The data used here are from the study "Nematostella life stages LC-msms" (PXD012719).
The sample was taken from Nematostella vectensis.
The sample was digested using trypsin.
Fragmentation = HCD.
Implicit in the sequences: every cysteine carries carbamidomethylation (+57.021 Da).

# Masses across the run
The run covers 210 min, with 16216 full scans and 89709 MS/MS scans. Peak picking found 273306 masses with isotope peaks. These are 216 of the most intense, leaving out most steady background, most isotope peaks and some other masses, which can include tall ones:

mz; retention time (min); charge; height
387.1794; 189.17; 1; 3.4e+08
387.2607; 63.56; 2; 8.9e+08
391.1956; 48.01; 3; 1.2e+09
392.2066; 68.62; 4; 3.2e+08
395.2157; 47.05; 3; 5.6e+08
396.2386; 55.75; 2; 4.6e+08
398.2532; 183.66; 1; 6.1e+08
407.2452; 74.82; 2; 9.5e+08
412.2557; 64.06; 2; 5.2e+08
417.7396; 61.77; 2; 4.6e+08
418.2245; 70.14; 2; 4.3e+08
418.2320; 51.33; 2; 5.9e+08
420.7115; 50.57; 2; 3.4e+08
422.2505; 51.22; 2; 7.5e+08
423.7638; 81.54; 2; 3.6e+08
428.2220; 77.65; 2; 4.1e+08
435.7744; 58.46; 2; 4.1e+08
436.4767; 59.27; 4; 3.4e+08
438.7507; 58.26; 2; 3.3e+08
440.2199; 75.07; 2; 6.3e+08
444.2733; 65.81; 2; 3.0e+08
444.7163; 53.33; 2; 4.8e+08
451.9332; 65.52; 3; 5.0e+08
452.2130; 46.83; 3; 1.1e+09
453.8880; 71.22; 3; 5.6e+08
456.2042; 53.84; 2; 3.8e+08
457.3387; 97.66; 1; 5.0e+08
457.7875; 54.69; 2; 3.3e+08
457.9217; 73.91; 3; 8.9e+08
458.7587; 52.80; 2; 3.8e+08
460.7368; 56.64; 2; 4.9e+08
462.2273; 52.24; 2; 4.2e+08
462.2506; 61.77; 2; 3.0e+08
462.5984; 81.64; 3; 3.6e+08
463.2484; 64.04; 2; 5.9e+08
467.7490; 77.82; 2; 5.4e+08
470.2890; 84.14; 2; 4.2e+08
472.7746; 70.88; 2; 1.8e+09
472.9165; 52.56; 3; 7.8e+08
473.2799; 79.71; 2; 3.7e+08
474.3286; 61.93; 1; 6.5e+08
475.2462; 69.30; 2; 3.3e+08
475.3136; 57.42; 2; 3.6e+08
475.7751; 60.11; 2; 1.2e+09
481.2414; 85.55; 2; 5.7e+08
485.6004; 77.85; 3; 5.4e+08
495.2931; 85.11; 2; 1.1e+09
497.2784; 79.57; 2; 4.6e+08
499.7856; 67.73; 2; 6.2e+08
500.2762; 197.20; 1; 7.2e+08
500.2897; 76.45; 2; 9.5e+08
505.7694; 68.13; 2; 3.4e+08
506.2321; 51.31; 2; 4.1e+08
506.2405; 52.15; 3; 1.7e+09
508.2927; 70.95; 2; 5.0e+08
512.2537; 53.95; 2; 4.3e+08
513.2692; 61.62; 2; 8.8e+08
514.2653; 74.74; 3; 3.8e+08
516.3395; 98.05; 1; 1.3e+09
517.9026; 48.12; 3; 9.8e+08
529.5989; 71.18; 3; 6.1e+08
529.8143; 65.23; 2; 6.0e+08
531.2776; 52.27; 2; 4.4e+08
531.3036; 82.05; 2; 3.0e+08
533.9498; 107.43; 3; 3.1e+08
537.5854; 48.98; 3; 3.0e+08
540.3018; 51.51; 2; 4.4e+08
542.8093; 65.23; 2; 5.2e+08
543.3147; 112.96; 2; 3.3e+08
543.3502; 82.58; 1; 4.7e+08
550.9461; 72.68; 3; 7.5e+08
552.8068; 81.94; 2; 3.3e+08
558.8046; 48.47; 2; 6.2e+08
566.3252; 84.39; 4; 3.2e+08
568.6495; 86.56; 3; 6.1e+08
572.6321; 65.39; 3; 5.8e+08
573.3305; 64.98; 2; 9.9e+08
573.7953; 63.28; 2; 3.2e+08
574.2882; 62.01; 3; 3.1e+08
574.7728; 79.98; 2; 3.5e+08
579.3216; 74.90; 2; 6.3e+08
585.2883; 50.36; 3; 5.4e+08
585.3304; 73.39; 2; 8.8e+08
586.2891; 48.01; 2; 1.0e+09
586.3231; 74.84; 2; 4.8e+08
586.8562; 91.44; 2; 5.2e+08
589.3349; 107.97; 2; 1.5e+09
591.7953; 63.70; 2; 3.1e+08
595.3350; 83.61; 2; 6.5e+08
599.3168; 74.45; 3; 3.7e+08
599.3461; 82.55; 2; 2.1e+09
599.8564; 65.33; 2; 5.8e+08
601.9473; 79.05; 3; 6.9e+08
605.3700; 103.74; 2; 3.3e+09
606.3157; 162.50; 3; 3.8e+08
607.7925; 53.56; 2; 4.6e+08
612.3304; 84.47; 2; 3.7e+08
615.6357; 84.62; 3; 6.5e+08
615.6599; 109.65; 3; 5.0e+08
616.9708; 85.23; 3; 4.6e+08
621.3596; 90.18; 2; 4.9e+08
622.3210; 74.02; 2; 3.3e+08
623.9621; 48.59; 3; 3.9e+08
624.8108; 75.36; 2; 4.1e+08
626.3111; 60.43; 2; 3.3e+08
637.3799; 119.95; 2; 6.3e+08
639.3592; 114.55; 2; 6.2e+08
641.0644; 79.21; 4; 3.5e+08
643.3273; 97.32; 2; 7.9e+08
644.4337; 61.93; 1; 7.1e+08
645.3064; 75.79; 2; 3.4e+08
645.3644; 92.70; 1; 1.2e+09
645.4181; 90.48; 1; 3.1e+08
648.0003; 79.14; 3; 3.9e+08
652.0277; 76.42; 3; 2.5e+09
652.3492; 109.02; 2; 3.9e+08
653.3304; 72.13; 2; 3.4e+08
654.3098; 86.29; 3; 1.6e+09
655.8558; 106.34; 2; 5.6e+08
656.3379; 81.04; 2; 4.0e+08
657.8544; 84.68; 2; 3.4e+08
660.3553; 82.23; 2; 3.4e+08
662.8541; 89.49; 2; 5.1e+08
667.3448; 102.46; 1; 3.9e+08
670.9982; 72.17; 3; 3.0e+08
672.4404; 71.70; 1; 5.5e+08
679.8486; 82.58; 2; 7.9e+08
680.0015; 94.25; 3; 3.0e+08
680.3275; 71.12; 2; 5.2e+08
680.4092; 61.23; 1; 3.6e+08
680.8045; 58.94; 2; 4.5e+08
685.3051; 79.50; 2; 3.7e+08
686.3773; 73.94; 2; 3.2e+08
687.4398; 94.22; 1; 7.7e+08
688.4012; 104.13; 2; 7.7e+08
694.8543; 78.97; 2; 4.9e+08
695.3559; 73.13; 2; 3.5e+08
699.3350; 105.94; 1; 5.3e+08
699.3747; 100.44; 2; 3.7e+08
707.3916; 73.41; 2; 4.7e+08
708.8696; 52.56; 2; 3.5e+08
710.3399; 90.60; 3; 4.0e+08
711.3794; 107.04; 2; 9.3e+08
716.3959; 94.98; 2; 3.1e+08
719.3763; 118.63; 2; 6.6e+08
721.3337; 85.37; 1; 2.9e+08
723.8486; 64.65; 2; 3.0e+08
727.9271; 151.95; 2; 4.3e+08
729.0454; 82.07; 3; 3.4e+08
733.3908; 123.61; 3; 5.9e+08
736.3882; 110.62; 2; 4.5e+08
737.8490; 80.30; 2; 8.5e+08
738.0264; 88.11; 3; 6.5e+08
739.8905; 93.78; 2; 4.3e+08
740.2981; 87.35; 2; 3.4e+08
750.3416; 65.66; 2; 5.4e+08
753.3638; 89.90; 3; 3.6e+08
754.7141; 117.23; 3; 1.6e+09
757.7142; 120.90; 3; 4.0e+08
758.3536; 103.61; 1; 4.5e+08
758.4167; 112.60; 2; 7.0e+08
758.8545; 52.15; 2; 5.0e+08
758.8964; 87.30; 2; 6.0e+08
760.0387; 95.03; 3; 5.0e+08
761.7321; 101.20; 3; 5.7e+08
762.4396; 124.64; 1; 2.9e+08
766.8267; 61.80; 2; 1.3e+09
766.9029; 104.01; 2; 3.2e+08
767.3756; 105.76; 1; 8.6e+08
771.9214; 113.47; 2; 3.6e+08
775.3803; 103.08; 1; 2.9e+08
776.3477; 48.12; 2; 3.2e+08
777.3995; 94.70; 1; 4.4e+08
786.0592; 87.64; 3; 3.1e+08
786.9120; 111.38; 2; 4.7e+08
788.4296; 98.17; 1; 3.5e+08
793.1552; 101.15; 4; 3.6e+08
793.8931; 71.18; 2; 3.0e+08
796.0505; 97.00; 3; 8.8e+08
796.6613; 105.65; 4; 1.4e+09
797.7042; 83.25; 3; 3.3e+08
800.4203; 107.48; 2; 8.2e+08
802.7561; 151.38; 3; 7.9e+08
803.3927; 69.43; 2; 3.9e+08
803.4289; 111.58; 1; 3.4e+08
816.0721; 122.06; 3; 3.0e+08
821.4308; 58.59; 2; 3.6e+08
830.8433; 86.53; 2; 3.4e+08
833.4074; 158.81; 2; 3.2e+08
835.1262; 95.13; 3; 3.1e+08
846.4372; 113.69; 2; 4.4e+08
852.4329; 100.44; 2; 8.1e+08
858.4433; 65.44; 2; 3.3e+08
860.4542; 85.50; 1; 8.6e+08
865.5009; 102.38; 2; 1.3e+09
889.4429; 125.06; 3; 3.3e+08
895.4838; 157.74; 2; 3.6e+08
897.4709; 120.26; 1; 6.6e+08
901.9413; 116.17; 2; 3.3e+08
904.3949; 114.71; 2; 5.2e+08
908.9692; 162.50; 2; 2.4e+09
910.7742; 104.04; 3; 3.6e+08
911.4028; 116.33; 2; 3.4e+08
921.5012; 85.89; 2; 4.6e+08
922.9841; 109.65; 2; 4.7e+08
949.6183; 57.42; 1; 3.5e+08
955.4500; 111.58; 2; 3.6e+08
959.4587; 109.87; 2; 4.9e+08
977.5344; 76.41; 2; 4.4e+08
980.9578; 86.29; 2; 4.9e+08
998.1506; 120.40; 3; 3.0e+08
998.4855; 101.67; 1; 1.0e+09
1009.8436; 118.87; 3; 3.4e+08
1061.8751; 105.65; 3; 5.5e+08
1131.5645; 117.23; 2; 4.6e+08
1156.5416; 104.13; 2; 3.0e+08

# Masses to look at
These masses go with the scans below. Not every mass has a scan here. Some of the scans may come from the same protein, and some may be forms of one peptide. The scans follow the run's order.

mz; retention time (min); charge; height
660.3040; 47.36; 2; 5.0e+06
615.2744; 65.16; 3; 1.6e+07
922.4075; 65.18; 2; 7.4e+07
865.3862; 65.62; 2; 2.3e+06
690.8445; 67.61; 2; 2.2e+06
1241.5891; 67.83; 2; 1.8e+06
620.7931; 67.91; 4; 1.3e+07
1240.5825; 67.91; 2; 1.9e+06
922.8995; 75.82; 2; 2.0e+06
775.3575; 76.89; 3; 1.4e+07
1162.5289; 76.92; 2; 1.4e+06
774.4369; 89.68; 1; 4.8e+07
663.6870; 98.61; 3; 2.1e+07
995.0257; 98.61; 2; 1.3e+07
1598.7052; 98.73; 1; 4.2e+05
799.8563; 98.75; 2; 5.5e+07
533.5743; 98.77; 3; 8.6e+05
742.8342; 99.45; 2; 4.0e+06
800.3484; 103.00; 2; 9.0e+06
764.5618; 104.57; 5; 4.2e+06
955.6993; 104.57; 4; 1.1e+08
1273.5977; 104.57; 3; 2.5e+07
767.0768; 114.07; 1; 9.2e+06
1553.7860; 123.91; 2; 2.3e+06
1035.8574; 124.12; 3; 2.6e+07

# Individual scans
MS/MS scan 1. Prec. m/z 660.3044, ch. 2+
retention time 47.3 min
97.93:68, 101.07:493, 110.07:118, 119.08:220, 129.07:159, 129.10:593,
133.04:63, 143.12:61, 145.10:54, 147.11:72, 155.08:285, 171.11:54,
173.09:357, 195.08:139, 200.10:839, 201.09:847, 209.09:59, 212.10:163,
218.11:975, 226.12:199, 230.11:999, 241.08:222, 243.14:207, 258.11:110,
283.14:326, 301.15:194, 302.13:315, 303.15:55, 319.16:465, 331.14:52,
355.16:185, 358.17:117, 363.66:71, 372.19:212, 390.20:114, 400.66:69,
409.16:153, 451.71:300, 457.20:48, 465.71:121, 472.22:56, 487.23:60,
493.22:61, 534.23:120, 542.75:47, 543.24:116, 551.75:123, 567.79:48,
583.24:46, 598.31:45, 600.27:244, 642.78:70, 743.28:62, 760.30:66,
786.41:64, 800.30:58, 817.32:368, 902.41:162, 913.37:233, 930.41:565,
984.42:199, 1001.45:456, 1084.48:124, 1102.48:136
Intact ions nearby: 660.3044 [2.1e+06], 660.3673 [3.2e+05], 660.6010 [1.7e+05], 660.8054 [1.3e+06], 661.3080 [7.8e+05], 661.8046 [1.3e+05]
Annotation: 218.11 [y_2 +QA], 319.16 [y_3 +T], 390.20 [y_4 +A], 243.14 [b_2 +NK], 358.17 [b_3 +D], 472.22 [b_4 +N], 600.27 [b_5 +Q], 760.30 [b_6 +C], 817.32 [b_7 +G], 409.16 [b_7²⁺], 930.41 [b_8 +I], 465.71 [b_8²⁺], 1001.45 [b_9 +A], 1102.48 [b_10 +T], 551.75 [b_10²⁺], 200.10 [y_2-H2O], 201.09 [y_2-NH3], 301.15 [y_3-H2O], 302.13 [y_3-NH3], 372.19 [y_4-H2O], 226.12 [b_2-NH3], 583.24 [b_5-NH3], 743.28 [b_6-NH3], 800.30 [b_7-NH3], 400.66 [b_7-NH3²⁺], 913.37 [b_8-NH3], 457.20 [b_8-NH3²⁺], 984.42 [b_9-NH3], 1084.48 [b_10-H2O], 542.75 [b_10-H2O²⁺], 543.24 [b_10-NH3²⁺], 143.12 [int(GI-CO)], 145.10 [int(AT-CO)], 155.08 [int(AT-H2O)], 171.11 [int(GI)], 173.09 [int(AT)], 212.10 [int(TQ-H2O)], 230.11 [int(TQ)], 331.14 [int(CGI)], 101.07 [imm Q], 133.04 [imm C(cam)]
Possible peptides:
1. NKDNQCGIATQA, probability 0.99
Protein: Cathepsin L (NEMVEDRAFT_v1g180651, A7RPY5)

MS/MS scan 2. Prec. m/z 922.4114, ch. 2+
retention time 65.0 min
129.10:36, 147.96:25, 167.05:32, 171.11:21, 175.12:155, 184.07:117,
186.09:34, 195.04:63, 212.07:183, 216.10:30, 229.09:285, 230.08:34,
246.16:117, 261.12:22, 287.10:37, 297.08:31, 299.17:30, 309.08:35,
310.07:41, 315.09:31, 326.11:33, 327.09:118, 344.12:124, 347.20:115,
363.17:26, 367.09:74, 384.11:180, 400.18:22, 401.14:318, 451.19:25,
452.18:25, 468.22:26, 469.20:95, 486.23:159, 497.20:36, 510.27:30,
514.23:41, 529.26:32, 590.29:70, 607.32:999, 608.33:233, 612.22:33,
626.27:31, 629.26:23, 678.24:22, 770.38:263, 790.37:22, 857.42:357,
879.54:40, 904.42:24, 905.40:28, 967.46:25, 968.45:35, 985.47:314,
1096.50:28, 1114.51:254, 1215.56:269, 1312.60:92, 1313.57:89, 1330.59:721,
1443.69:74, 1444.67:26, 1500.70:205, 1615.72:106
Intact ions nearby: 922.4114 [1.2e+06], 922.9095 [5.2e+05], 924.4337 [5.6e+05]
Annotation: 175.12 [y_1 +R], 246.16 [y_2 +A], 347.20 [y_3 +T], 510.27 [y_4 +Y], 607.32 [y_5 +P], 770.38 [y_6 +Y], 857.42 [y_7 +S], 985.47 [y_8 +Q], 1114.51 [y_9 +E], 1215.56 [y_10 +T], 1330.59 [y_11 +D], 1443.69 [y_12 +I], 1500.70 [y_13 +G], 1615.72 [y_14 +D], 229.09 [b_2 +NN], 344.12 [b_3 +D], 401.14 [b_4 +G], 514.23 [b_5 +I], 629.26 [b_6 +D], 590.29 [y_5-NH3], 967.46 [y_8-H2O], 968.45 [y_8-NH3], 1096.50 [y_9-H2O], 1313.57 [y_11-NH3], 212.07 [b_2-NH3], 326.11 [b_3-H2O], 327.09 [b_3-NH3], 384.11 [b_4-NH3], 497.20 [b_5-NH3], 612.22 [b_6-NH3], 486.23 [a_5], 171.11 [int(GI)], 216.10 [int(QS)], 230.08 [int(ND)], 261.12 [int(YP)], 287.10 [int(NDG)], 400.18 [int(NDGI)]
Possible peptides:
1. NNDGIDTEQSYPYTAR, probability 0.99
Protein: Cathepsin L (NEMVEDRAFT_v1g180651, A7RPY5)

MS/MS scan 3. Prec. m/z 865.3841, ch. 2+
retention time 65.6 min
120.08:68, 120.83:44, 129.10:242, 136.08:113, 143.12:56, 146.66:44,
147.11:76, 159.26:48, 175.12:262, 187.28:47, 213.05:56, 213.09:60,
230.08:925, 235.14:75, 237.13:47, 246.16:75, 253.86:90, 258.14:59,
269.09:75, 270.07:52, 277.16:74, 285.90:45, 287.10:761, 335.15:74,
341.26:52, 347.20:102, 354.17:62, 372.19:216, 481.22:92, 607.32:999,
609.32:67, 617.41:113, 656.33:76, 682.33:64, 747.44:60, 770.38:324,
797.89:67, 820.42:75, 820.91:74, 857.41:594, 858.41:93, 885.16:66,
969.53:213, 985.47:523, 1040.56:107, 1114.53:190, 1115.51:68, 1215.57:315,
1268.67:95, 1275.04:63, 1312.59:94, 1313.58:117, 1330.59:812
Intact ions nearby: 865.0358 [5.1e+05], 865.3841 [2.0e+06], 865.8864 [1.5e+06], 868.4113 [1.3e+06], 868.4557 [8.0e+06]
Compared with scan 2, this peptide measures about 114.05 Da lighter. Shared peaks include that scan's y_3, y_5, y_6, y_7, y_8, y_9, y_10 and y_11.
Annotation: 175.12 [y_1 +R], 246.16 [y_2 +A], 347.20 [y_3 +T], 607.32 [y_5 +PY], 770.38 [y_6 +Y], 857.41 [y_7 +S], 985.47 [y_8 +Q], 1114.53 [y_9 +E], 1215.57 [y_10 +T], 1330.59 [y_11 +D], 230.08 [b_2 +ND], 287.10 [b_3 +G], 1312.59 [y_11-H2O], 213.05 [b_2-NH3], 269.09 [b_3-H2O], 270.07 [b_3-NH3], 136.08 [imm Y]
Possible peptides:
1. NDGIDTEQSYPYTAR, probability 0.99
Protein: Cathepsin L (NEMVEDRAFT_v1g180651, A7RPY5)

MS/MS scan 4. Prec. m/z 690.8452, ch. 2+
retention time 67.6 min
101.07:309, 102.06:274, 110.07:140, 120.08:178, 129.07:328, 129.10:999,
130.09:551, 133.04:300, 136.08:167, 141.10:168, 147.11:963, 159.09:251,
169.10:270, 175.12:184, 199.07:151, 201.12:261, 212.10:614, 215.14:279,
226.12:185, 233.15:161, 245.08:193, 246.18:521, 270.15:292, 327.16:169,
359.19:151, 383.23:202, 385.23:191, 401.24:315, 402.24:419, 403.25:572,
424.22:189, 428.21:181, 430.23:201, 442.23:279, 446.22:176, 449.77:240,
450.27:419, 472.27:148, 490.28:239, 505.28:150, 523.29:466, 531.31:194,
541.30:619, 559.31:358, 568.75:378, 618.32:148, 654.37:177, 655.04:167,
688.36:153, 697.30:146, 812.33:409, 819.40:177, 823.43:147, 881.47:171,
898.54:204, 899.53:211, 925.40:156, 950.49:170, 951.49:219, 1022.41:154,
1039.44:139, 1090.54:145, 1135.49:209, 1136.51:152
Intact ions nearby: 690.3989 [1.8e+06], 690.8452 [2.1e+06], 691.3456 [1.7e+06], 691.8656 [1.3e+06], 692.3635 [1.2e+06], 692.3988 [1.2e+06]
Annotation: 147.11 [y_1 +K], 246.18 [y_2 +V], 823.43 [y_6], 129.07 [b_2 +GA], 1022.41 [b_9], 1135.49 [b_10 +L], 129.10 [y_1-H2O], 130.09 [y_1-NH3], 101.07 [a_2], 102.06 [imm E], 136.08 [imm Y], 159.09 [imm W]
Possible peptides:
1. GAEDGKDYWLVK, probability 0.55
2. none of these, probability 0.45
Protein: Cathepsin L (NEMVEDRAFT_v1g180651, A7RPY5), if the peptide is right

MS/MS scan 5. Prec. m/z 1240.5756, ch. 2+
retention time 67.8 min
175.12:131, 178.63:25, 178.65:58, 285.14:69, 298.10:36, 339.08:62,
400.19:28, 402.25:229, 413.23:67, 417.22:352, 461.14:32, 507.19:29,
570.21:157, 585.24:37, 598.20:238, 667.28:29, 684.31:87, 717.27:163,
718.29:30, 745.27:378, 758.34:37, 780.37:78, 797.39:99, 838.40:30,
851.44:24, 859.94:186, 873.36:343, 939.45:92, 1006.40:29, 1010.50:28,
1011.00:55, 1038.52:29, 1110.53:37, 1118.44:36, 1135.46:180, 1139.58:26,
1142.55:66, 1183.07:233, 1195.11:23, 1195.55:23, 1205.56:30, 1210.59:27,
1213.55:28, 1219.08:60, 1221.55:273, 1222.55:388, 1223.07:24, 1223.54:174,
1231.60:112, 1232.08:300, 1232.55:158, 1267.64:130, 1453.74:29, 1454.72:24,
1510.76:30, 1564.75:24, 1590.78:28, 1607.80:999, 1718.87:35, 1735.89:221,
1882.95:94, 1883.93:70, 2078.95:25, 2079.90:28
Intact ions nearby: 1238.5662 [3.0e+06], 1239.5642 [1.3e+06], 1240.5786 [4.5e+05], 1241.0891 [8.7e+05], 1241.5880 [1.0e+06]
Annotation: 175.12 [y_1 +R], 402.25 [y_3 +VQ], 838.40 [y_7], 939.45 [y_8 +T], 1038.52 [y_9 +V], 1139.58 [y_10 +T], 1210.59 [y_11 +A], 1267.64 [y_12 +G], 1453.74 [y_14 +SV], 1510.76 [y_15 +G], 1607.80 [y_16 +P], 1735.89 [y_17 +K], 1882.95 [y_18 +F], 1010.50 [y_19²⁺ +H], 1183.07 [y_22²⁺ +GQC], 461.14 [b_4], 598.20 [b_5 +H], 745.27 [b_6 +F], 873.36 [b_7 +K], 1213.55 [b_11], 2078.95 [b_20], 1590.78 [y_16-NH3], 1718.87 [y_17-NH3], 859.94 [y_17-NH3²⁺], 1195.55 [b_11-H2O], 570.21 [a_5], 717.27 [a_6], 1231.60 [precursor-H2O²⁺], 1232.08 [precursor-NH3²⁺], 285.14 [int(HF)], 298.10 [int(CH)], 413.23 [int(HFK)], 1011.00 [y_19²⁺ isotope]
Possible peptides:
1. DGQCHFKPGSVGATVTGYTDVQR, probability 0.90
Protein: Cathepsin L (NEMVEDRAFT_v1g180651, A7RPY5)

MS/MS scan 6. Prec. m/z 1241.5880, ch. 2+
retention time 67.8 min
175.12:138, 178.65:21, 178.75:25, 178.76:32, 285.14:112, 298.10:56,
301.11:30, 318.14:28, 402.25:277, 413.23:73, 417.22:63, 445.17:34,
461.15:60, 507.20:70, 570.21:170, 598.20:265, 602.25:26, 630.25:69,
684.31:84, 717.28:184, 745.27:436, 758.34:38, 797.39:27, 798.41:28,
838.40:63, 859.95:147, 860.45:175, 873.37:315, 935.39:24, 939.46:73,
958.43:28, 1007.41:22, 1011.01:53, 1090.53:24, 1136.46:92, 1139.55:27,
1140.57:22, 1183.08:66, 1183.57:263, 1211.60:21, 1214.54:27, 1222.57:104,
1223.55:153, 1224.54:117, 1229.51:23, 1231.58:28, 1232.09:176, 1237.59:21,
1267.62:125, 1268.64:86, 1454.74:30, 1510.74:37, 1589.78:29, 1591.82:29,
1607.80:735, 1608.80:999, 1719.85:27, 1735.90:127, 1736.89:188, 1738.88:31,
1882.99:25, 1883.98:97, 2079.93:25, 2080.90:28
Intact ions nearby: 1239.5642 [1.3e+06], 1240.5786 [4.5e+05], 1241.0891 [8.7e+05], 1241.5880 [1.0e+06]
Annotation: 175.12 [y_1 +R], 402.25 [y_3 +VQ], 838.40 [y_7], 939.46 [y_8 +T], 1139.55 [y_10 +TV], 1267.62 [y_12 +GA], 1510.74 [y_15 +GSV], 1607.80 [y_16 +P], 1735.90 [y_17 +K], 1882.99 [y_18 +F], 1090.53 [y_20²⁺ +CH], 1183.08 [y_22²⁺ +GQ], 301.11 [b_3 +DGQ], 461.15 [b_4 +C], 598.20 [b_5 +H], 745.27 [b_6 +F], 873.37 [b_7 +K], 1589.78 [y_16-H2O], 859.95 [y_17-NH3²⁺], 570.21 [a_5], 717.28 [a_6], 1231.58 [precursor-H2O²⁺], 1232.09 [precursor-NH3²⁺], 285.14 [int(HF)], 298.10 [int(CH)], 413.23 [int(HFK)], 445.17 [int(CHF)], 860.45 [y_17-NH3²⁺ isotope], 1183.57 [y_22²⁺ isotope], 1608.80 [y_16 isotope], 1883.98 [y_18 isotope]
Possible peptides:
1. DGQCHFKPGSVGATVTGYTDVQR selected as M+2, probability 0.99
Protein: Cathepsin L (NEMVEDRAFT_v1g180651, A7RPY5)

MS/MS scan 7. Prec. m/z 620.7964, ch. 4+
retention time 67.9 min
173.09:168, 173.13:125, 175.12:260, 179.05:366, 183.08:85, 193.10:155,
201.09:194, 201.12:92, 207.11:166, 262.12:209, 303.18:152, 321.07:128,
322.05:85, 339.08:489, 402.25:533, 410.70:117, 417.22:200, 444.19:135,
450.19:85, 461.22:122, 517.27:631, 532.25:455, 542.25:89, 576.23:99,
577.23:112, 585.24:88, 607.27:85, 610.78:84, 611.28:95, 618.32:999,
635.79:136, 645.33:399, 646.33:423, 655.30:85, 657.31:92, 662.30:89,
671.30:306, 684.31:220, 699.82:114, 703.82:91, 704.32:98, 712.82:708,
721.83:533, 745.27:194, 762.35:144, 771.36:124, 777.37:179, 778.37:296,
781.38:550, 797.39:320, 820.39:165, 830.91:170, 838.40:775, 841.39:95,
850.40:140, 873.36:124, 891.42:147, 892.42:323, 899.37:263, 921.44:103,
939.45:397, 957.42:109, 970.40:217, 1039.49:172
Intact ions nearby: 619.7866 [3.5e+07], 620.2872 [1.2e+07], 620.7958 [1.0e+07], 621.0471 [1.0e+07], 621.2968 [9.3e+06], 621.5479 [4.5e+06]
Same neutral mass as scan 5, at another charge and at about the same time. Shared peaks include that scan's b_6, b_7, y_1, y_3, y_7 and y_8.
Annotation: 175.12 [y_1 +R], 303.18 [y_2 +Q], 402.25 [y_3 +V], 517.27 [y_4 +D], 618.32 [y_5 +T], 781.38 [y_6 +Y], 838.40 [y_7 +G], 939.45 [y_8 +T], 745.27 [b_6], 873.36 [b_7 +K], 607.27 [b_11²⁺], 635.79 [b_12²⁺ +G], 671.30 [b_13²⁺ +A], 721.83 [b_14²⁺ +T], 771.36 [b_15²⁺ +V], 850.40 [b_17²⁺ +TG], 655.30 [b_19³⁺ +YT], 820.39 [y_7-H2O], 410.70 [y_7-H2O²⁺], 921.44 [y_8-H2O], 461.22 [y_8-H2O²⁺], 662.30 [b_13-H2O²⁺], 712.82 [b_14-H2O²⁺], 762.35 [b_15-H2O²⁺], 841.39 [b_17-H2O²⁺], 173.09 [int(AT)], 173.13 [int(TV-CO)], 201.12 [int(TV)]
Possible peptides:
1. DGQCHFKPGSVGATVTGYTDVQR, probability 0.99
Protein: Cathepsin L (NEMVEDRAFT_v1g180651, A7RPY5)

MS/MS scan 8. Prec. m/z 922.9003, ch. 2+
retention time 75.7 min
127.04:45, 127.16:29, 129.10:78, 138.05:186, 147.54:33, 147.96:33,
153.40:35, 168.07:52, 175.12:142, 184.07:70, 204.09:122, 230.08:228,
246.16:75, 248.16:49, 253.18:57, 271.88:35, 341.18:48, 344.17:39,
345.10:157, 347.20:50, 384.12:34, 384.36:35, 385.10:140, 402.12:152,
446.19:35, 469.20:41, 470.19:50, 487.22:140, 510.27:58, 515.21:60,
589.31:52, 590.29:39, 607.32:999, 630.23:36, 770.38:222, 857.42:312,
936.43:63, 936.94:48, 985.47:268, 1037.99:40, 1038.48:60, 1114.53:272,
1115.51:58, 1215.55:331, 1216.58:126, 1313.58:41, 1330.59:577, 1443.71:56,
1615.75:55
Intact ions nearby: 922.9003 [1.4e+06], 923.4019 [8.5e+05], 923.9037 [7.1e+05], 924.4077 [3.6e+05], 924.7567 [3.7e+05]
Compared with scan 2, the neutral mass is about 0.98 Da heavier. The peaks in common include that scan's y_4, y_5, y_6, y_7, y_8, y_9, y_10 and y_11. Moved by the same mass: scan 2's b_2 to 230.08, b_3 to 345.10, b_4 to 402.12, b_5 to 515.21, b_6 to 630.23.
Annotation: 175.12 [y_1 +R], 246.16 [y_2 +A], 347.20 [y_3 +T], 510.27 [y_4 +Y], 607.32 [y_5 +P], 770.38 [y_6 +Y], 857.42 [y_7 +S], 985.47 [y_8 +Q], 1114.53 [y_9 +E], 1215.55 [y_10 +T], 1330.59 [y_11 +D], 230.08 [b_2 +NN[+0.9840]], 345.10 [b_3 +D], 402.12 [b_4 +G], 515.21 [b_5 +I], 630.23 [b_6 +D], 589.31 [y_5-H2O], 590.29 [y_5-NH3], 1313.58 [y_11-NH3], 384.12 [b_4-H2O], 385.10 [b_4-NH3], 487.22 [a_5], 446.19 [int(TEQS)]
Possible peptides:
1. NN[+0.9840]DGIDTEQSYPYTAR, probability 0.60
2. N[+0.9840]NDGIDTEQSYPYTAR, probability 0.35
Too few site-determining ions to place the modification firmly.
Protein: Cathepsin L (NEMVEDRAFT_v1g180651, A7RPY5)

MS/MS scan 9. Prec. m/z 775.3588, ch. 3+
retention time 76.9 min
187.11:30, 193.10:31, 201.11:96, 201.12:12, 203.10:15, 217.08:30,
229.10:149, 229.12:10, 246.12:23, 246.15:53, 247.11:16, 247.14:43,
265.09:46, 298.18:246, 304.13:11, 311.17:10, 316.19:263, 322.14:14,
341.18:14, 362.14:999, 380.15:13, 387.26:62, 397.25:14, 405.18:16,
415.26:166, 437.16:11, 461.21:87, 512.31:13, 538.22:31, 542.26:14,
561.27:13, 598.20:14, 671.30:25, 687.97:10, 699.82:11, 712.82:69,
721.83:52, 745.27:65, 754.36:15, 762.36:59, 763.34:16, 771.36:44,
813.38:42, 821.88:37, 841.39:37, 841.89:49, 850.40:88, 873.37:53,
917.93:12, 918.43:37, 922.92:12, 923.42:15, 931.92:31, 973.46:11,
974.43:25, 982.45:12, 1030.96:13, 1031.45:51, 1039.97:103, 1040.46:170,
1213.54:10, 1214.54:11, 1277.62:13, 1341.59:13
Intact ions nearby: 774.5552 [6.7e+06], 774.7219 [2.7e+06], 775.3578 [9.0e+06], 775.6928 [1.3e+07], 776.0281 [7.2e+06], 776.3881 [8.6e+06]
Compared with scan 5, the neutral mass is about 156.08 Da lighter. Shared peaks include that scan's b_5, b_6, b_7 and b_11.
Annotation: 246.15 [y_2 +VQ], 598.20 [b_5], 745.27 [b_6 +F], 873.37 [b_7 +K], 1213.54 [b_11], 1341.59 [b_13 +GA], 671.30 [b_13²⁺], 721.83 [b_14²⁺ +T], 771.36 [b_15²⁺ +V], 821.88 [b_16²⁺ +T], 850.40 [b_17²⁺ +G], 931.92 [b_18²⁺ +Y], 982.45 [b_19²⁺ +T], 1039.97 [b_20²⁺ +D], 229.12 [y_2-NH3], 712.82 [b_14-H2O²⁺], 762.36 [b_15-H2O²⁺], 813.38 [b_16-NH3²⁺], 841.39 [b_17-H2O²⁺], 841.89 [b_17-NH3²⁺], 922.92 [b_18-H2O²⁺], 923.42 [b_18-NH3²⁺], 973.46 [b_19-H2O²⁺], 1030.96 [b_20-H2O²⁺], 1031.45 [b_20-NH3²⁺], 304.13 [int(TGY-H2O)], 322.14 [int(TGY)], 341.18 [int(PGSV)], 380.15 [int(YTD)], 437.16 [int(GYTD)], 1040.46 [b_20²⁺ isotope], 1214.54 [b_11 isotope]
Possible peptides:
1. DGQCHFKPGSVGATVTGYTDVQ, probability 0.99
Protein: Cathepsin L (NEMVEDRAFT_v1g180651, A7RPY5)

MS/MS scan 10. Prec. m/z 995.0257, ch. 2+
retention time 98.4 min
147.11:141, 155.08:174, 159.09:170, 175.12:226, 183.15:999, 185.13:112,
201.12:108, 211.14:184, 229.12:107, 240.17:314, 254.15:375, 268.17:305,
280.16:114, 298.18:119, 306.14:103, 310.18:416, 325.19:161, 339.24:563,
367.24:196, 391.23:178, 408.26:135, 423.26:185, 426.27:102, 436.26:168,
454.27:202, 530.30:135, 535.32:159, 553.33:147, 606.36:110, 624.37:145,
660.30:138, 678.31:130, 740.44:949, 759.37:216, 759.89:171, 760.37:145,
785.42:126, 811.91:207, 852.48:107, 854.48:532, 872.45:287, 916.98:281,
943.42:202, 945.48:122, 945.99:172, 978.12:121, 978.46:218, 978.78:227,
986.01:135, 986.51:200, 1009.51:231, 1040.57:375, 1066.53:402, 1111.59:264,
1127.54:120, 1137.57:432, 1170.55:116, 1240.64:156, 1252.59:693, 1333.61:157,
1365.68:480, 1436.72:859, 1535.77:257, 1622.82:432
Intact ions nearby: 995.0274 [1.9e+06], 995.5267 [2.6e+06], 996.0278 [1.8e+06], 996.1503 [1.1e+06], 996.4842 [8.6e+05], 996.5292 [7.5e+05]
Annotation: 147.11 [y_1 +K], 310.18 [y_2 +Y], 423.26 [y_3 +L], 785.42 [y_6 +SFQ], 872.45 [y_7 +S], 1009.51 [y_8 +H], 1066.53 [y_9 +G], 1137.57 [y_10 +A], 1252.59 [y_11 +D], 1365.68 [y_12 +I], 1436.72 [y_13 +A], 1535.77 [y_14 +V], 1622.82 [y_15 +S], 811.91 [y_15²⁺], 916.98 [y_17²⁺ +PI], 945.48 [y_18²⁺ +G], 254.15 [b_3 +VGP], 367.24 [b_4 +I], 454.27 [b_5 +S], 553.33 [b_6 +V], 624.37 [b_7 +A], 852.48 [b_9 +ID], 759.89 [y_14-NH3²⁺], 436.26 [b_5-H2O], 535.32 [b_6-H2O], 606.36 [b_7-H2O], 339.24 [a_4], 426.27 [a_5], 986.01 [precursor-H2O²⁺], 986.51 [precursor-NH3²⁺], 155.08 [int(GP)], 183.15 [int(PI-CO)], 185.13 [int(AI)], 201.12 [int(IS)], 211.14 [int(PI)], 229.12 [int(ID)], 268.17 [int(GPI)], 280.16 [int(PIS-H2O)], 298.18 [int(PIS)], 945.99 [y_18²⁺ isotope]
Possible peptides:
1. VGPISVAIDAGHSSFQLYK, probability 0.99
Protein: Cathepsin L (NEMVEDRAFT_v1g180651, A7RPY5)

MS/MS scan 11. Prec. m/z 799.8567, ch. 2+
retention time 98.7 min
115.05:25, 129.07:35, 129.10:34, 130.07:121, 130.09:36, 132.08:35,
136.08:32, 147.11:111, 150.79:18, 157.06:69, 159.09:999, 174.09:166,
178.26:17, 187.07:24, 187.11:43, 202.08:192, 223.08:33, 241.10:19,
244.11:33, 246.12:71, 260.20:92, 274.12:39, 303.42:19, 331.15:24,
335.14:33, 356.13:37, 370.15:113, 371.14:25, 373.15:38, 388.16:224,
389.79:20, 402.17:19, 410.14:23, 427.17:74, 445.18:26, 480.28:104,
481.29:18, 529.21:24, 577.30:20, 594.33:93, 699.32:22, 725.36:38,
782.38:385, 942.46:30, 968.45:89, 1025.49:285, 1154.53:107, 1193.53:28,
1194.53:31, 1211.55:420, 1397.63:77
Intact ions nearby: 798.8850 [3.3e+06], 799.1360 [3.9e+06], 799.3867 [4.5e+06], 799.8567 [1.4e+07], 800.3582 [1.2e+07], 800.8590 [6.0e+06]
Annotation: 147.11 [y_1 +K], 260.20 [y_2 +I], 480.28 [y_4 +GY], 594.33 [y_5 +N], 725.36 [y_6 +M], 782.38 [y_7 +G], 968.45 [y_8 +W], 1025.49 [y_9 +G], 1154.53 [y_10 +E], 1211.55 [y_11 +G], 1397.63 [y_12 +W], 699.32 [y_12²⁺], 202.08 [b_2 +NS], 388.16 [b_3 +W], 445.18 [b_4 +G], 129.10 [y_1-H2O], 130.09 [y_1-NH3], 577.30 [y_5-NH3], 1193.53 [y_11-H2O], 1194.53 [y_11-NH3], 370.15 [b_3-H2O], 371.14 [b_3-NH3], 427.17 [b_4-H2O], 174.09 [a_2], 187.07 [int(GE)], 246.12 [int(SW-CO)], 274.12 [int(SW)], 335.14 [int(NGY)], 373.15 [int(WGE)], 136.08 [imm Y], 159.09 [imm W]
Possible peptides:
1. NSWGEGWGMNGYIK, probability 0.99
Protein: Cathepsin L (NEMVEDRAFT_v1g180651, A7RPY5)

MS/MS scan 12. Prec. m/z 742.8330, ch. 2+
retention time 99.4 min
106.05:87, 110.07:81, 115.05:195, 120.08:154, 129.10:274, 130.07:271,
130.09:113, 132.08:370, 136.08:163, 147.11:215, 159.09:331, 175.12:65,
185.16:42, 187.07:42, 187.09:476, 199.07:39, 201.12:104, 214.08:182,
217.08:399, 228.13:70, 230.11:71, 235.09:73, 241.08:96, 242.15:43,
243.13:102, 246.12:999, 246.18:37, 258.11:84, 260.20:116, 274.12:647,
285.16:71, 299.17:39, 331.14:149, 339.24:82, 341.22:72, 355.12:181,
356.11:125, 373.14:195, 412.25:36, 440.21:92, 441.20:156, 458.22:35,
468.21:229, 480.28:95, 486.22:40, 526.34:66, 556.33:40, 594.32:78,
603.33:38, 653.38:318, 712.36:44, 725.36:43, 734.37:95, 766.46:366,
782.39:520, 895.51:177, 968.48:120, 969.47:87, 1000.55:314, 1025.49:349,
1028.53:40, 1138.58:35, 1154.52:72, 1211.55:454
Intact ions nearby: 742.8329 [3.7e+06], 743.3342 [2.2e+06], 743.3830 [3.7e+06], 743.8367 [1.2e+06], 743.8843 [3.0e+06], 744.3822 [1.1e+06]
Relative to scan 11, the neutral mass is about 114.05 Da lighter. Recurring here: scan 11's y_2, y_4, y_5, y_6, y_7, y_9, y_10 and y_11. Shifted by that mass: scan 11's b_3 to 274.12 (b_2 here), b_4 to 331.14 (b_3 here).
Annotation: 147.11 [y_1 +K], 260.20 [y_2 +I], 480.28 [y_4 +GY], 594.32 [y_5 +N], 725.36 [y_6 +M], 782.39 [y_7 +G], 1025.49 [y_9 +GW], 1154.52 [y_10 +E], 1211.55 [y_11 +G], 274.12 [b_2 +SW], 331.14 [b_3 +G], 129.10 [y_1-H2O], 130.09 [y_1-NH3], 246.12 [a_2], 187.07 [int(GE)], 136.08 [imm Y], 159.09 [imm W]
Possible peptides:
1. SWGEGWGMNGYIK, probability 0.99
Protein: Cathepsin L (NEMVEDRAFT_v1g180651, A7RPY5)

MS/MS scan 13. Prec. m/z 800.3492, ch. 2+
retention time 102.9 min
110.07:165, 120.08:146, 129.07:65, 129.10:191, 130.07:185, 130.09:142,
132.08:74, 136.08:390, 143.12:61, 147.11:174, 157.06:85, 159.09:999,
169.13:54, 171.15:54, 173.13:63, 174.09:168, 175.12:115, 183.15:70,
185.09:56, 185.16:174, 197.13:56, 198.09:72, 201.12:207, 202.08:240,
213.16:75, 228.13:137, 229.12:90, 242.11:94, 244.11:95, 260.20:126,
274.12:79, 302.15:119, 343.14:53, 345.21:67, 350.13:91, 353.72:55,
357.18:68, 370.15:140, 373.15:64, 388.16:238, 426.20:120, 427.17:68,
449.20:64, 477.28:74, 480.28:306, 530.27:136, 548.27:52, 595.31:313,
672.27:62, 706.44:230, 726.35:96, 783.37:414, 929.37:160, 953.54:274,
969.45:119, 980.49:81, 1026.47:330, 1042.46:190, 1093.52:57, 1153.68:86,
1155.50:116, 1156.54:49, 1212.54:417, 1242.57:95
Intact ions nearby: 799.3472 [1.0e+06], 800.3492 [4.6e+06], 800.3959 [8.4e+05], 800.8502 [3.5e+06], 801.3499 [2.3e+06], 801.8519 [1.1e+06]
Compared with scan 11, this peptide measures about 0.98 Da heavier. Recurring here: that scan's b_2, b_3, y_1, y_2 and y_4. Moved by the same mass: scan 11's y_5 to 595.31, y_6 to 726.35, y_7 to 783.37, y_8 to 969.45, y_9 to 1026.47.
Annotation: 147.11 [y_1 +K], 260.20 [y_2 +I], 480.28 [y_4 +GY], 595.31 [y_5 +N[+0.9840]], 726.35 [y_6 +M], 783.37 [y_7 +G], 969.45 [y_8 +W], 1026.47 [y_9 +G], 1212.54 [y_11 +GE], 202.08 [b_2 +NS], 388.16 [b_3 +W], 129.10 [y_1-H2O], 130.09 [y_1-NH3], 370.15 [b_3-H2O], 174.09 [a_2], 274.12 [int(SW)], 373.15 [int(WGE)], 449.20 [int(N[+0.9840]GYI)], 136.08 [imm Y], 159.09 [imm W]
Possible peptides:
1. NSWGEGWGMN[+0.9840]GYIK, probability 0.99
Protein: Cathepsin L (NEMVEDRAFT_v1g180651, A7RPY5)

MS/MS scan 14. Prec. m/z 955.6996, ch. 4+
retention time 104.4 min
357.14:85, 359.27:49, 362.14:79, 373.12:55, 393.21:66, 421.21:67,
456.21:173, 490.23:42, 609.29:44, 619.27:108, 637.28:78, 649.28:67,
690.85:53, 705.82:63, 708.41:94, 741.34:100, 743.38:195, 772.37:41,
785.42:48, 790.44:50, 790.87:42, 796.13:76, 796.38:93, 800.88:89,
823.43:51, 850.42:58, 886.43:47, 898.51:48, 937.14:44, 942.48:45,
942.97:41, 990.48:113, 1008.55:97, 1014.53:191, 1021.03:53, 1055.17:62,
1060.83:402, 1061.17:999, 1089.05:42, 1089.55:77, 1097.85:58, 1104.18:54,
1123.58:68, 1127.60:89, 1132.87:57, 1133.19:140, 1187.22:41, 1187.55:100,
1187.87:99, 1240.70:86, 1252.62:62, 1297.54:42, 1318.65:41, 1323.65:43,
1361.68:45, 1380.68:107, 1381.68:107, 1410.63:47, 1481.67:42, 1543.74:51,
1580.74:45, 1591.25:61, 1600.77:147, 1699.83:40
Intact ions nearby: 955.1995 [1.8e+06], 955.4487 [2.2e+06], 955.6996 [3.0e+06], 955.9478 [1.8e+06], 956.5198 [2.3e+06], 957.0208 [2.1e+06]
Annotation: 359.27 [y_3 +LVK], 708.41 [y_5 +YW], 823.43 [y_6 +D], 1008.55 [y_8 +GK], 1123.58 [y_9 +D], 1252.62 [y_10 +E], 1323.65 [y_11 +A], 1380.68 [y_12 +G], 690.85 [y_12²⁺], 1543.74 [y_13 +Y], 772.37 [y_13²⁺], 1600.77 [y_14 +G], 800.88 [y_14²⁺], 1699.83 [y_15 +V], 850.42 [y_15²⁺], 942.48 [y_17²⁺ +LA], 1089.05 [y_20²⁺ +HGV], 1060.83 [y_29³⁺], 1132.87 [y_31³⁺ +SE], 1187.22 [y_32³⁺ +Y], 421.21 [b_4], 637.28 [b_6 +SE], 490.23 [b_5-H2O], 619.27 [b_6-H2O], 393.21 [a_4], 609.29 [a_6], 373.12 [int(PDC)], 1061.17 [y_29³⁺ isotope], 1089.55 [y_20²⁺ isotope], 1133.19 [y_31³⁺ isotope], 1187.55 [y_32³⁺ isotope], 1381.68 [y_12 isotope]
Possible peptides:
1. TGVYSEPDCSSTQLDHGVLAVGYGAEDGKDYWLVK selected as M+3, probability 0.80
2. TGVYSEPDCSSTQ[+0.9840]LDHGVLAVGYGAEDGKDYWLVK selected as M+2, probability 0.10
The extra dalton could be deamidation or an isotope peak.
Protein: Cathepsin L (NEMVEDRAFT_v1g180651, A7RPY5)

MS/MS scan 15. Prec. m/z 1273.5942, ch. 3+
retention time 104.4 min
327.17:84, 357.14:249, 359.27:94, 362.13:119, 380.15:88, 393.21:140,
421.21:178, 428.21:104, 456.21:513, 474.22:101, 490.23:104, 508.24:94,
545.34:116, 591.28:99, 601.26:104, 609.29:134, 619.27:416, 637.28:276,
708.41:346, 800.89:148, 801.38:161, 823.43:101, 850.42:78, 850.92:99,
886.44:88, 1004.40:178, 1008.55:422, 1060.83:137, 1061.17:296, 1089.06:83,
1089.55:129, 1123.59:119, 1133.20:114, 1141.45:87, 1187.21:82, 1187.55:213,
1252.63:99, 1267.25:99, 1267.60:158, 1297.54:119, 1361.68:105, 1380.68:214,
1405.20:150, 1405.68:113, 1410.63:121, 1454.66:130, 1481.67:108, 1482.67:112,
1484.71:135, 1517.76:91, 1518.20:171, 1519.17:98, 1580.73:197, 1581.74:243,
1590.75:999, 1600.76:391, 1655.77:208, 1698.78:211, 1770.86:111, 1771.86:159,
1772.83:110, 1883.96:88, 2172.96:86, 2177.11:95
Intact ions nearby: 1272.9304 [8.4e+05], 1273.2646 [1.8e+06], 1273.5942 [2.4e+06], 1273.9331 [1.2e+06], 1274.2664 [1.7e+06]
Annotation: 359.27 [y_3 +LVK], 545.34 [y_4 +W], 708.41 [y_5 +Y], 823.43 [y_6 +D], 1008.55 [y_8 +GK], 1123.59 [y_9 +D], 1252.63 [y_10 +E], 1380.68 [y_12 +GA], 1600.76 [y_14 +GY], 800.89 [y_14²⁺], 850.42 [y_15²⁺ +V], 1770.86 [y_16 +A], 1883.96 [y_17 +L], 2177.11 [y_20 +HGV], 1089.06 [y_20²⁺], 1484.71 [y_27²⁺], 1590.75 [y_29²⁺ +PD], 1698.78 [y_31²⁺ +SE], 1187.21 [y_32³⁺ +Y], 421.21 [b_4], 508.24 [b_5 +S], 637.28 [b_6 +E], 1581.74 [y_29-H2O²⁺], 490.23 [b_5-H2O], 619.27 [b_6-H2O], 393.21 [a_4], 609.29 [a_6], 1267.25 [precursor-NH3³⁺], 362.13 [int(YSE-H2O)], 380.15 [int(YSE)], 801.38 [y_14²⁺ isotope], 850.92 [y_15²⁺ isotope], 1089.55 [y_20²⁺ isotope], 1187.55 [y_32³⁺ isotope], 1771.86 [y_16 isotope]
Possible peptides:
1. TGVYSEPDCSSTQLDHGVLAVGYGAEDGKDYWLVK selected as M+2, probability 0.99
Protein: Cathepsin L (NEMVEDRAFT_v1g180651, A7RPY5)

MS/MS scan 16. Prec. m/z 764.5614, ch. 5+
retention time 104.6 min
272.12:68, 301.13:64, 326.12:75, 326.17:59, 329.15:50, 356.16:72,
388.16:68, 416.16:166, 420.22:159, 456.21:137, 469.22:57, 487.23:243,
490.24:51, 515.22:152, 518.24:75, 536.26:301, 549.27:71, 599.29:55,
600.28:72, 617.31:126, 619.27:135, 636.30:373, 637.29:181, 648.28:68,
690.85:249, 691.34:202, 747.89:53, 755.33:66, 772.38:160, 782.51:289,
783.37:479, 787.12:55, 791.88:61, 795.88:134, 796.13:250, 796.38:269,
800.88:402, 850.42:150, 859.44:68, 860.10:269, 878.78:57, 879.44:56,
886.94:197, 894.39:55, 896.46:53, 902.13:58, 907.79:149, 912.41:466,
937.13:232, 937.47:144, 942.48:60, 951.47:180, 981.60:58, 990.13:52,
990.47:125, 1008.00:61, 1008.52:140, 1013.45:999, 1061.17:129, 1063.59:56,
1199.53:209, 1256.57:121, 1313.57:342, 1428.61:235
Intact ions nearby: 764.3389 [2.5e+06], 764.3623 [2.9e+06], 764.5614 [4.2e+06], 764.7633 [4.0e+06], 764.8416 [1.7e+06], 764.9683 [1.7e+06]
Annotation: 690.85 [y_12²⁺], 772.38 [y_13²⁺ +Y], 800.88 [y_14²⁺ +G], 850.42 [y_15²⁺ +V], 942.48 [y_17²⁺ +LA], 878.78 [y_24³⁺], 907.79 [y_25³⁺ +S], 990.13 [y_27³⁺ +CS], 637.29 [b_6], 791.88 [y_14-H2O²⁺], 490.24 [b_5-H2O], 619.27 [b_6-H2O]
Possible peptides:
1. TGVYSEPDCSSTQLDHGVLAVGYGAEDGKDYWLVK selected as M+2, probability 0.90
Protein: Cathepsin L (NEMVEDRAFT_v1g180651, A7RPY5)

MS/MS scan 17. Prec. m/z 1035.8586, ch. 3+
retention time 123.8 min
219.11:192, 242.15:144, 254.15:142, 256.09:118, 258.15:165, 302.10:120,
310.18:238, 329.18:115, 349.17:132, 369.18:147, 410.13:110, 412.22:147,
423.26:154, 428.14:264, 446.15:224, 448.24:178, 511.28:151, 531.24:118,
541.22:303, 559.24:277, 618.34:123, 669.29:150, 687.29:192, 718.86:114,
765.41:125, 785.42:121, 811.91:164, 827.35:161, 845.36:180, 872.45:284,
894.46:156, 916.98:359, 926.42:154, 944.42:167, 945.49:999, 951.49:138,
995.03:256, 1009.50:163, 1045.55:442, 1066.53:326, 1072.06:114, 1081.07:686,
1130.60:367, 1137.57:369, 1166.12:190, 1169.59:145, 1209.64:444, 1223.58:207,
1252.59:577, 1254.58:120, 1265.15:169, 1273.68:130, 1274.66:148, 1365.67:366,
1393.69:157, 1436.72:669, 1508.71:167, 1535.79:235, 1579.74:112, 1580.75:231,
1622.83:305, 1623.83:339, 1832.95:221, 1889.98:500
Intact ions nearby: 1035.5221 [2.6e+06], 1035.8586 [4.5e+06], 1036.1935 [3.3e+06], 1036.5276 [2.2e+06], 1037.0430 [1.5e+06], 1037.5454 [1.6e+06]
Annotation: 310.18 [y_2 +YK], 423.26 [y_3 +L], 785.42 [y_6 +SFQ], 872.45 [y_7 +S], 1009.50 [y_8 +H], 1066.53 [y_9 +G], 1137.57 [y_10 +A], 1252.59 [y_11 +D], 1365.67 [y_12 +I], 1436.72 [y_13 +A], 718.86 [y_13²⁺], 1535.79 [y_14 +V], 1622.83 [y_15 +S], 811.91 [y_15²⁺], 1832.95 [y_17 +PI], 916.98 [y_17²⁺], 1889.98 [y_18 +G], 945.49 [y_18²⁺], 995.03 [y_19²⁺ +V], 1045.55 [y_20²⁺ +T], 1081.07 [y_21²⁺ +A], 1130.60 [y_22²⁺ +V], 1166.12 [y_23²⁺ +A], 1209.64 [y_24²⁺ +S], 1273.68 [y_25²⁺ +Q], 446.15 [b_5], 559.24 [b_6 +L], 687.29 [b_7 +Q], 845.36 [b_9 +SA], 944.42 [b_10 +V], 1072.06 [y_21-H2O²⁺], 1265.15 [y_25-NH3²⁺], 256.09 [b_3-H2O], 428.14 [b_5-H2O], 541.22 [b_6-H2O], 669.29 [b_7-H2O], 827.35 [b_9-H2O], 926.42 [b_10-H2O], 1254.58 [b_14-H2O], 531.24 [a_6], 242.15 [int(LQ)], 254.15 [int(VGP)], 258.15 [int(SAV)], 302.10 [int(EGD)], 329.18 [int(LQS)], 1623.83 [y_15 isotope]
Possible peptides:
1. GSEGDLQSAVATVGPISVAIDAGHSSFQLYK selected as M+1, probability 0.99
Protein: Cathepsin L (NEMVEDRAFT_v1g180651, A7RPY5)

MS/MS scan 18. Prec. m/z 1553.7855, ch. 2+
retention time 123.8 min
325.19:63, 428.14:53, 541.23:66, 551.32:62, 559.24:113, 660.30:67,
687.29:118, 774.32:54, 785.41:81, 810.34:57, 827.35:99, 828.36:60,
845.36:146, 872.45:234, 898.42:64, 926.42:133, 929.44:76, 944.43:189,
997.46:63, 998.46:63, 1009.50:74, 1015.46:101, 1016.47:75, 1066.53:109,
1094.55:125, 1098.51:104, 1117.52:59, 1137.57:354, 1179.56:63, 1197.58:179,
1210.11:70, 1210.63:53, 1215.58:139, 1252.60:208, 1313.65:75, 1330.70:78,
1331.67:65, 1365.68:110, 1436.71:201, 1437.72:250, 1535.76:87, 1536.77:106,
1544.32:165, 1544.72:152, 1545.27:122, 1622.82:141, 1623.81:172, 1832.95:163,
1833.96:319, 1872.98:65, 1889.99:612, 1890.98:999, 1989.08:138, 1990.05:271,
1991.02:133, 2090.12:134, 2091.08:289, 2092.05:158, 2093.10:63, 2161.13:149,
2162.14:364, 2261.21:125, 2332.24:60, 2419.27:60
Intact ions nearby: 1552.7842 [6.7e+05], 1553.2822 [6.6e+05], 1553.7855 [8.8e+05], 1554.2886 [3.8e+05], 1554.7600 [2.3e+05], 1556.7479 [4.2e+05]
Annotation: 551.32 [y_4], 785.41 [y_6 +SF], 872.45 [y_7 +S], 1009.50 [y_8 +H], 1066.53 [y_9 +G], 1137.57 [y_10 +A], 1252.60 [y_11 +D], 1365.68 [y_12 +I], 1436.71 [y_13 +A], 1535.76 [y_14 +V], 1622.82 [y_15 +S], 1832.95 [y_17 +PI], 1889.99 [y_18 +G], 2090.12 [y_20 +TV], 2161.13 [y_21 +A], 559.24 [b_6], 687.29 [b_7 +Q], 774.32 [b_8 +S], 845.36 [b_9 +A], 944.43 [b_10 +V], 1015.46 [b_11 +A], 1215.58 [b_13 +TV], 1872.98 [y_18-NH3], 428.14 [b_5-H2O], 541.23 [b_6-H2O], 827.35 [b_9-H2O], 926.42 [b_10-H2O], 997.46 [b_11-H2O], 1098.51 [b_12-H2O], 1197.58 [b_13-H2O], 998.46 [b_11-H2O isotope], 1437.72 [y_13 isotope], 1536.77 [y_14 isotope], 1623.81 [y_15 isotope], 1833.96 [y_17 isotope], 1890.98 [y_18 isotope], 2162.14 [y_21 isotope]
Possible peptides:
1. GSEGDLQSAVATVGPISVAIDAGHSSFQLYK selected as M+2, probability 0.99
Protein: Cathepsin L (NEMVEDRAFT_v1g180651, A7RPY5)

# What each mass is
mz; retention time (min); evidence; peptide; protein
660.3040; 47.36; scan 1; NKDNQCGIATQA; Cathepsin L (A7RPY5)
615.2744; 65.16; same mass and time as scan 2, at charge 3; NNDGIDTEQSYPYTAR; Cathepsin L (A7RPY5)
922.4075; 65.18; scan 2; NNDGIDTEQSYPYTAR; Cathepsin L (A7RPY5)
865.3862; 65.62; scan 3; NDGIDTEQSYPYTAR; Cathepsin L (A7RPY5)
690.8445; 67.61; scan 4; GAEDGKDYWLVK (uncertain); Cathepsin L (A7RPY5), if the peptide is right
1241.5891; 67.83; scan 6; DGQCHFKPGSVGATVTGYTDVQR selected as M+2; Cathepsin L (A7RPY5)
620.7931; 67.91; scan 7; DGQCHFKPGSVGATVTGYTDVQR; Cathepsin L (A7RPY5)
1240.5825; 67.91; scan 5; DGQCHFKPGSVGATVTGYTDVQR; Cathepsin L (A7RPY5)
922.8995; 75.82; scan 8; NN[+0.9840]DGIDTEQSYPYTAR (site uncertain); Cathepsin L (A7RPY5)
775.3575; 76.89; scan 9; DGQCHFKPGSVGATVTGYTDVQ; Cathepsin L (A7RPY5)
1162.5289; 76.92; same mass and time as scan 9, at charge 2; DGQCHFKPGSVGATVTGYTDVQ; Cathepsin L (A7RPY5)
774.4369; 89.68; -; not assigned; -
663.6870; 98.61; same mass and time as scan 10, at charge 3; VGPISVAIDAGHSSFQLYK; Cathepsin L (A7RPY5)
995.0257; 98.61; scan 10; VGPISVAIDAGHSSFQLYK; Cathepsin L (A7RPY5)
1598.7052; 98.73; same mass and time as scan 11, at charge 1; NSWGEGWGMNGYIK; Cathepsin L (A7RPY5)
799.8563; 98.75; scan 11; NSWGEGWGMNGYIK; Cathepsin L (A7RPY5)
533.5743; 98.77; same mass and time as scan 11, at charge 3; NSWGEGWGMNGYIK; Cathepsin L (A7RPY5)
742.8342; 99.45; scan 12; SWGEGWGMNGYIK; Cathepsin L (A7RPY5)
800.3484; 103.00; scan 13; NSWGEGWGMN[+0.9840]GYIK; Cathepsin L (A7RPY5)
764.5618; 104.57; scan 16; TGVYSEPDCSSTQLDHGVLAVGYGAEDGKDYWLVK selected as M+2; Cathepsin L (A7RPY5)
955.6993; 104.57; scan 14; TGVYSEPDCSSTQLDHGVLAVGYGAEDGKDYWLVK selected as M+3 (uncertain); Cathepsin L (A7RPY5)
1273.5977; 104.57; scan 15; TGVYSEPDCSSTQLDHGVLAVGYGAEDGKDYWLVK selected as M+2; Cathepsin L (A7RPY5)
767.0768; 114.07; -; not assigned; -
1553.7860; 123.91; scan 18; GSEGDLQSAVATVGPISVAIDAGHSSFQLYK selected as M+2; Cathepsin L (A7RPY5)
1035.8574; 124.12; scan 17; GSEGDLQSAVATVGPISVAIDAGHSSFQLYK selected as M+1; Cathepsin L (A7RPY5)

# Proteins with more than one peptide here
- Scans 1, 2, 3, 5, 6, 7, 8, 9, 10, 11, 12, 13, 14, 15, 16, 17 and 18: 10 peptides of Cathepsin L (NEMVEDRAFT_v1g180651, A7RPY5). These scans cover residues 187-305 and 309-320 of its 325 residues. Scan 4 may belong here too.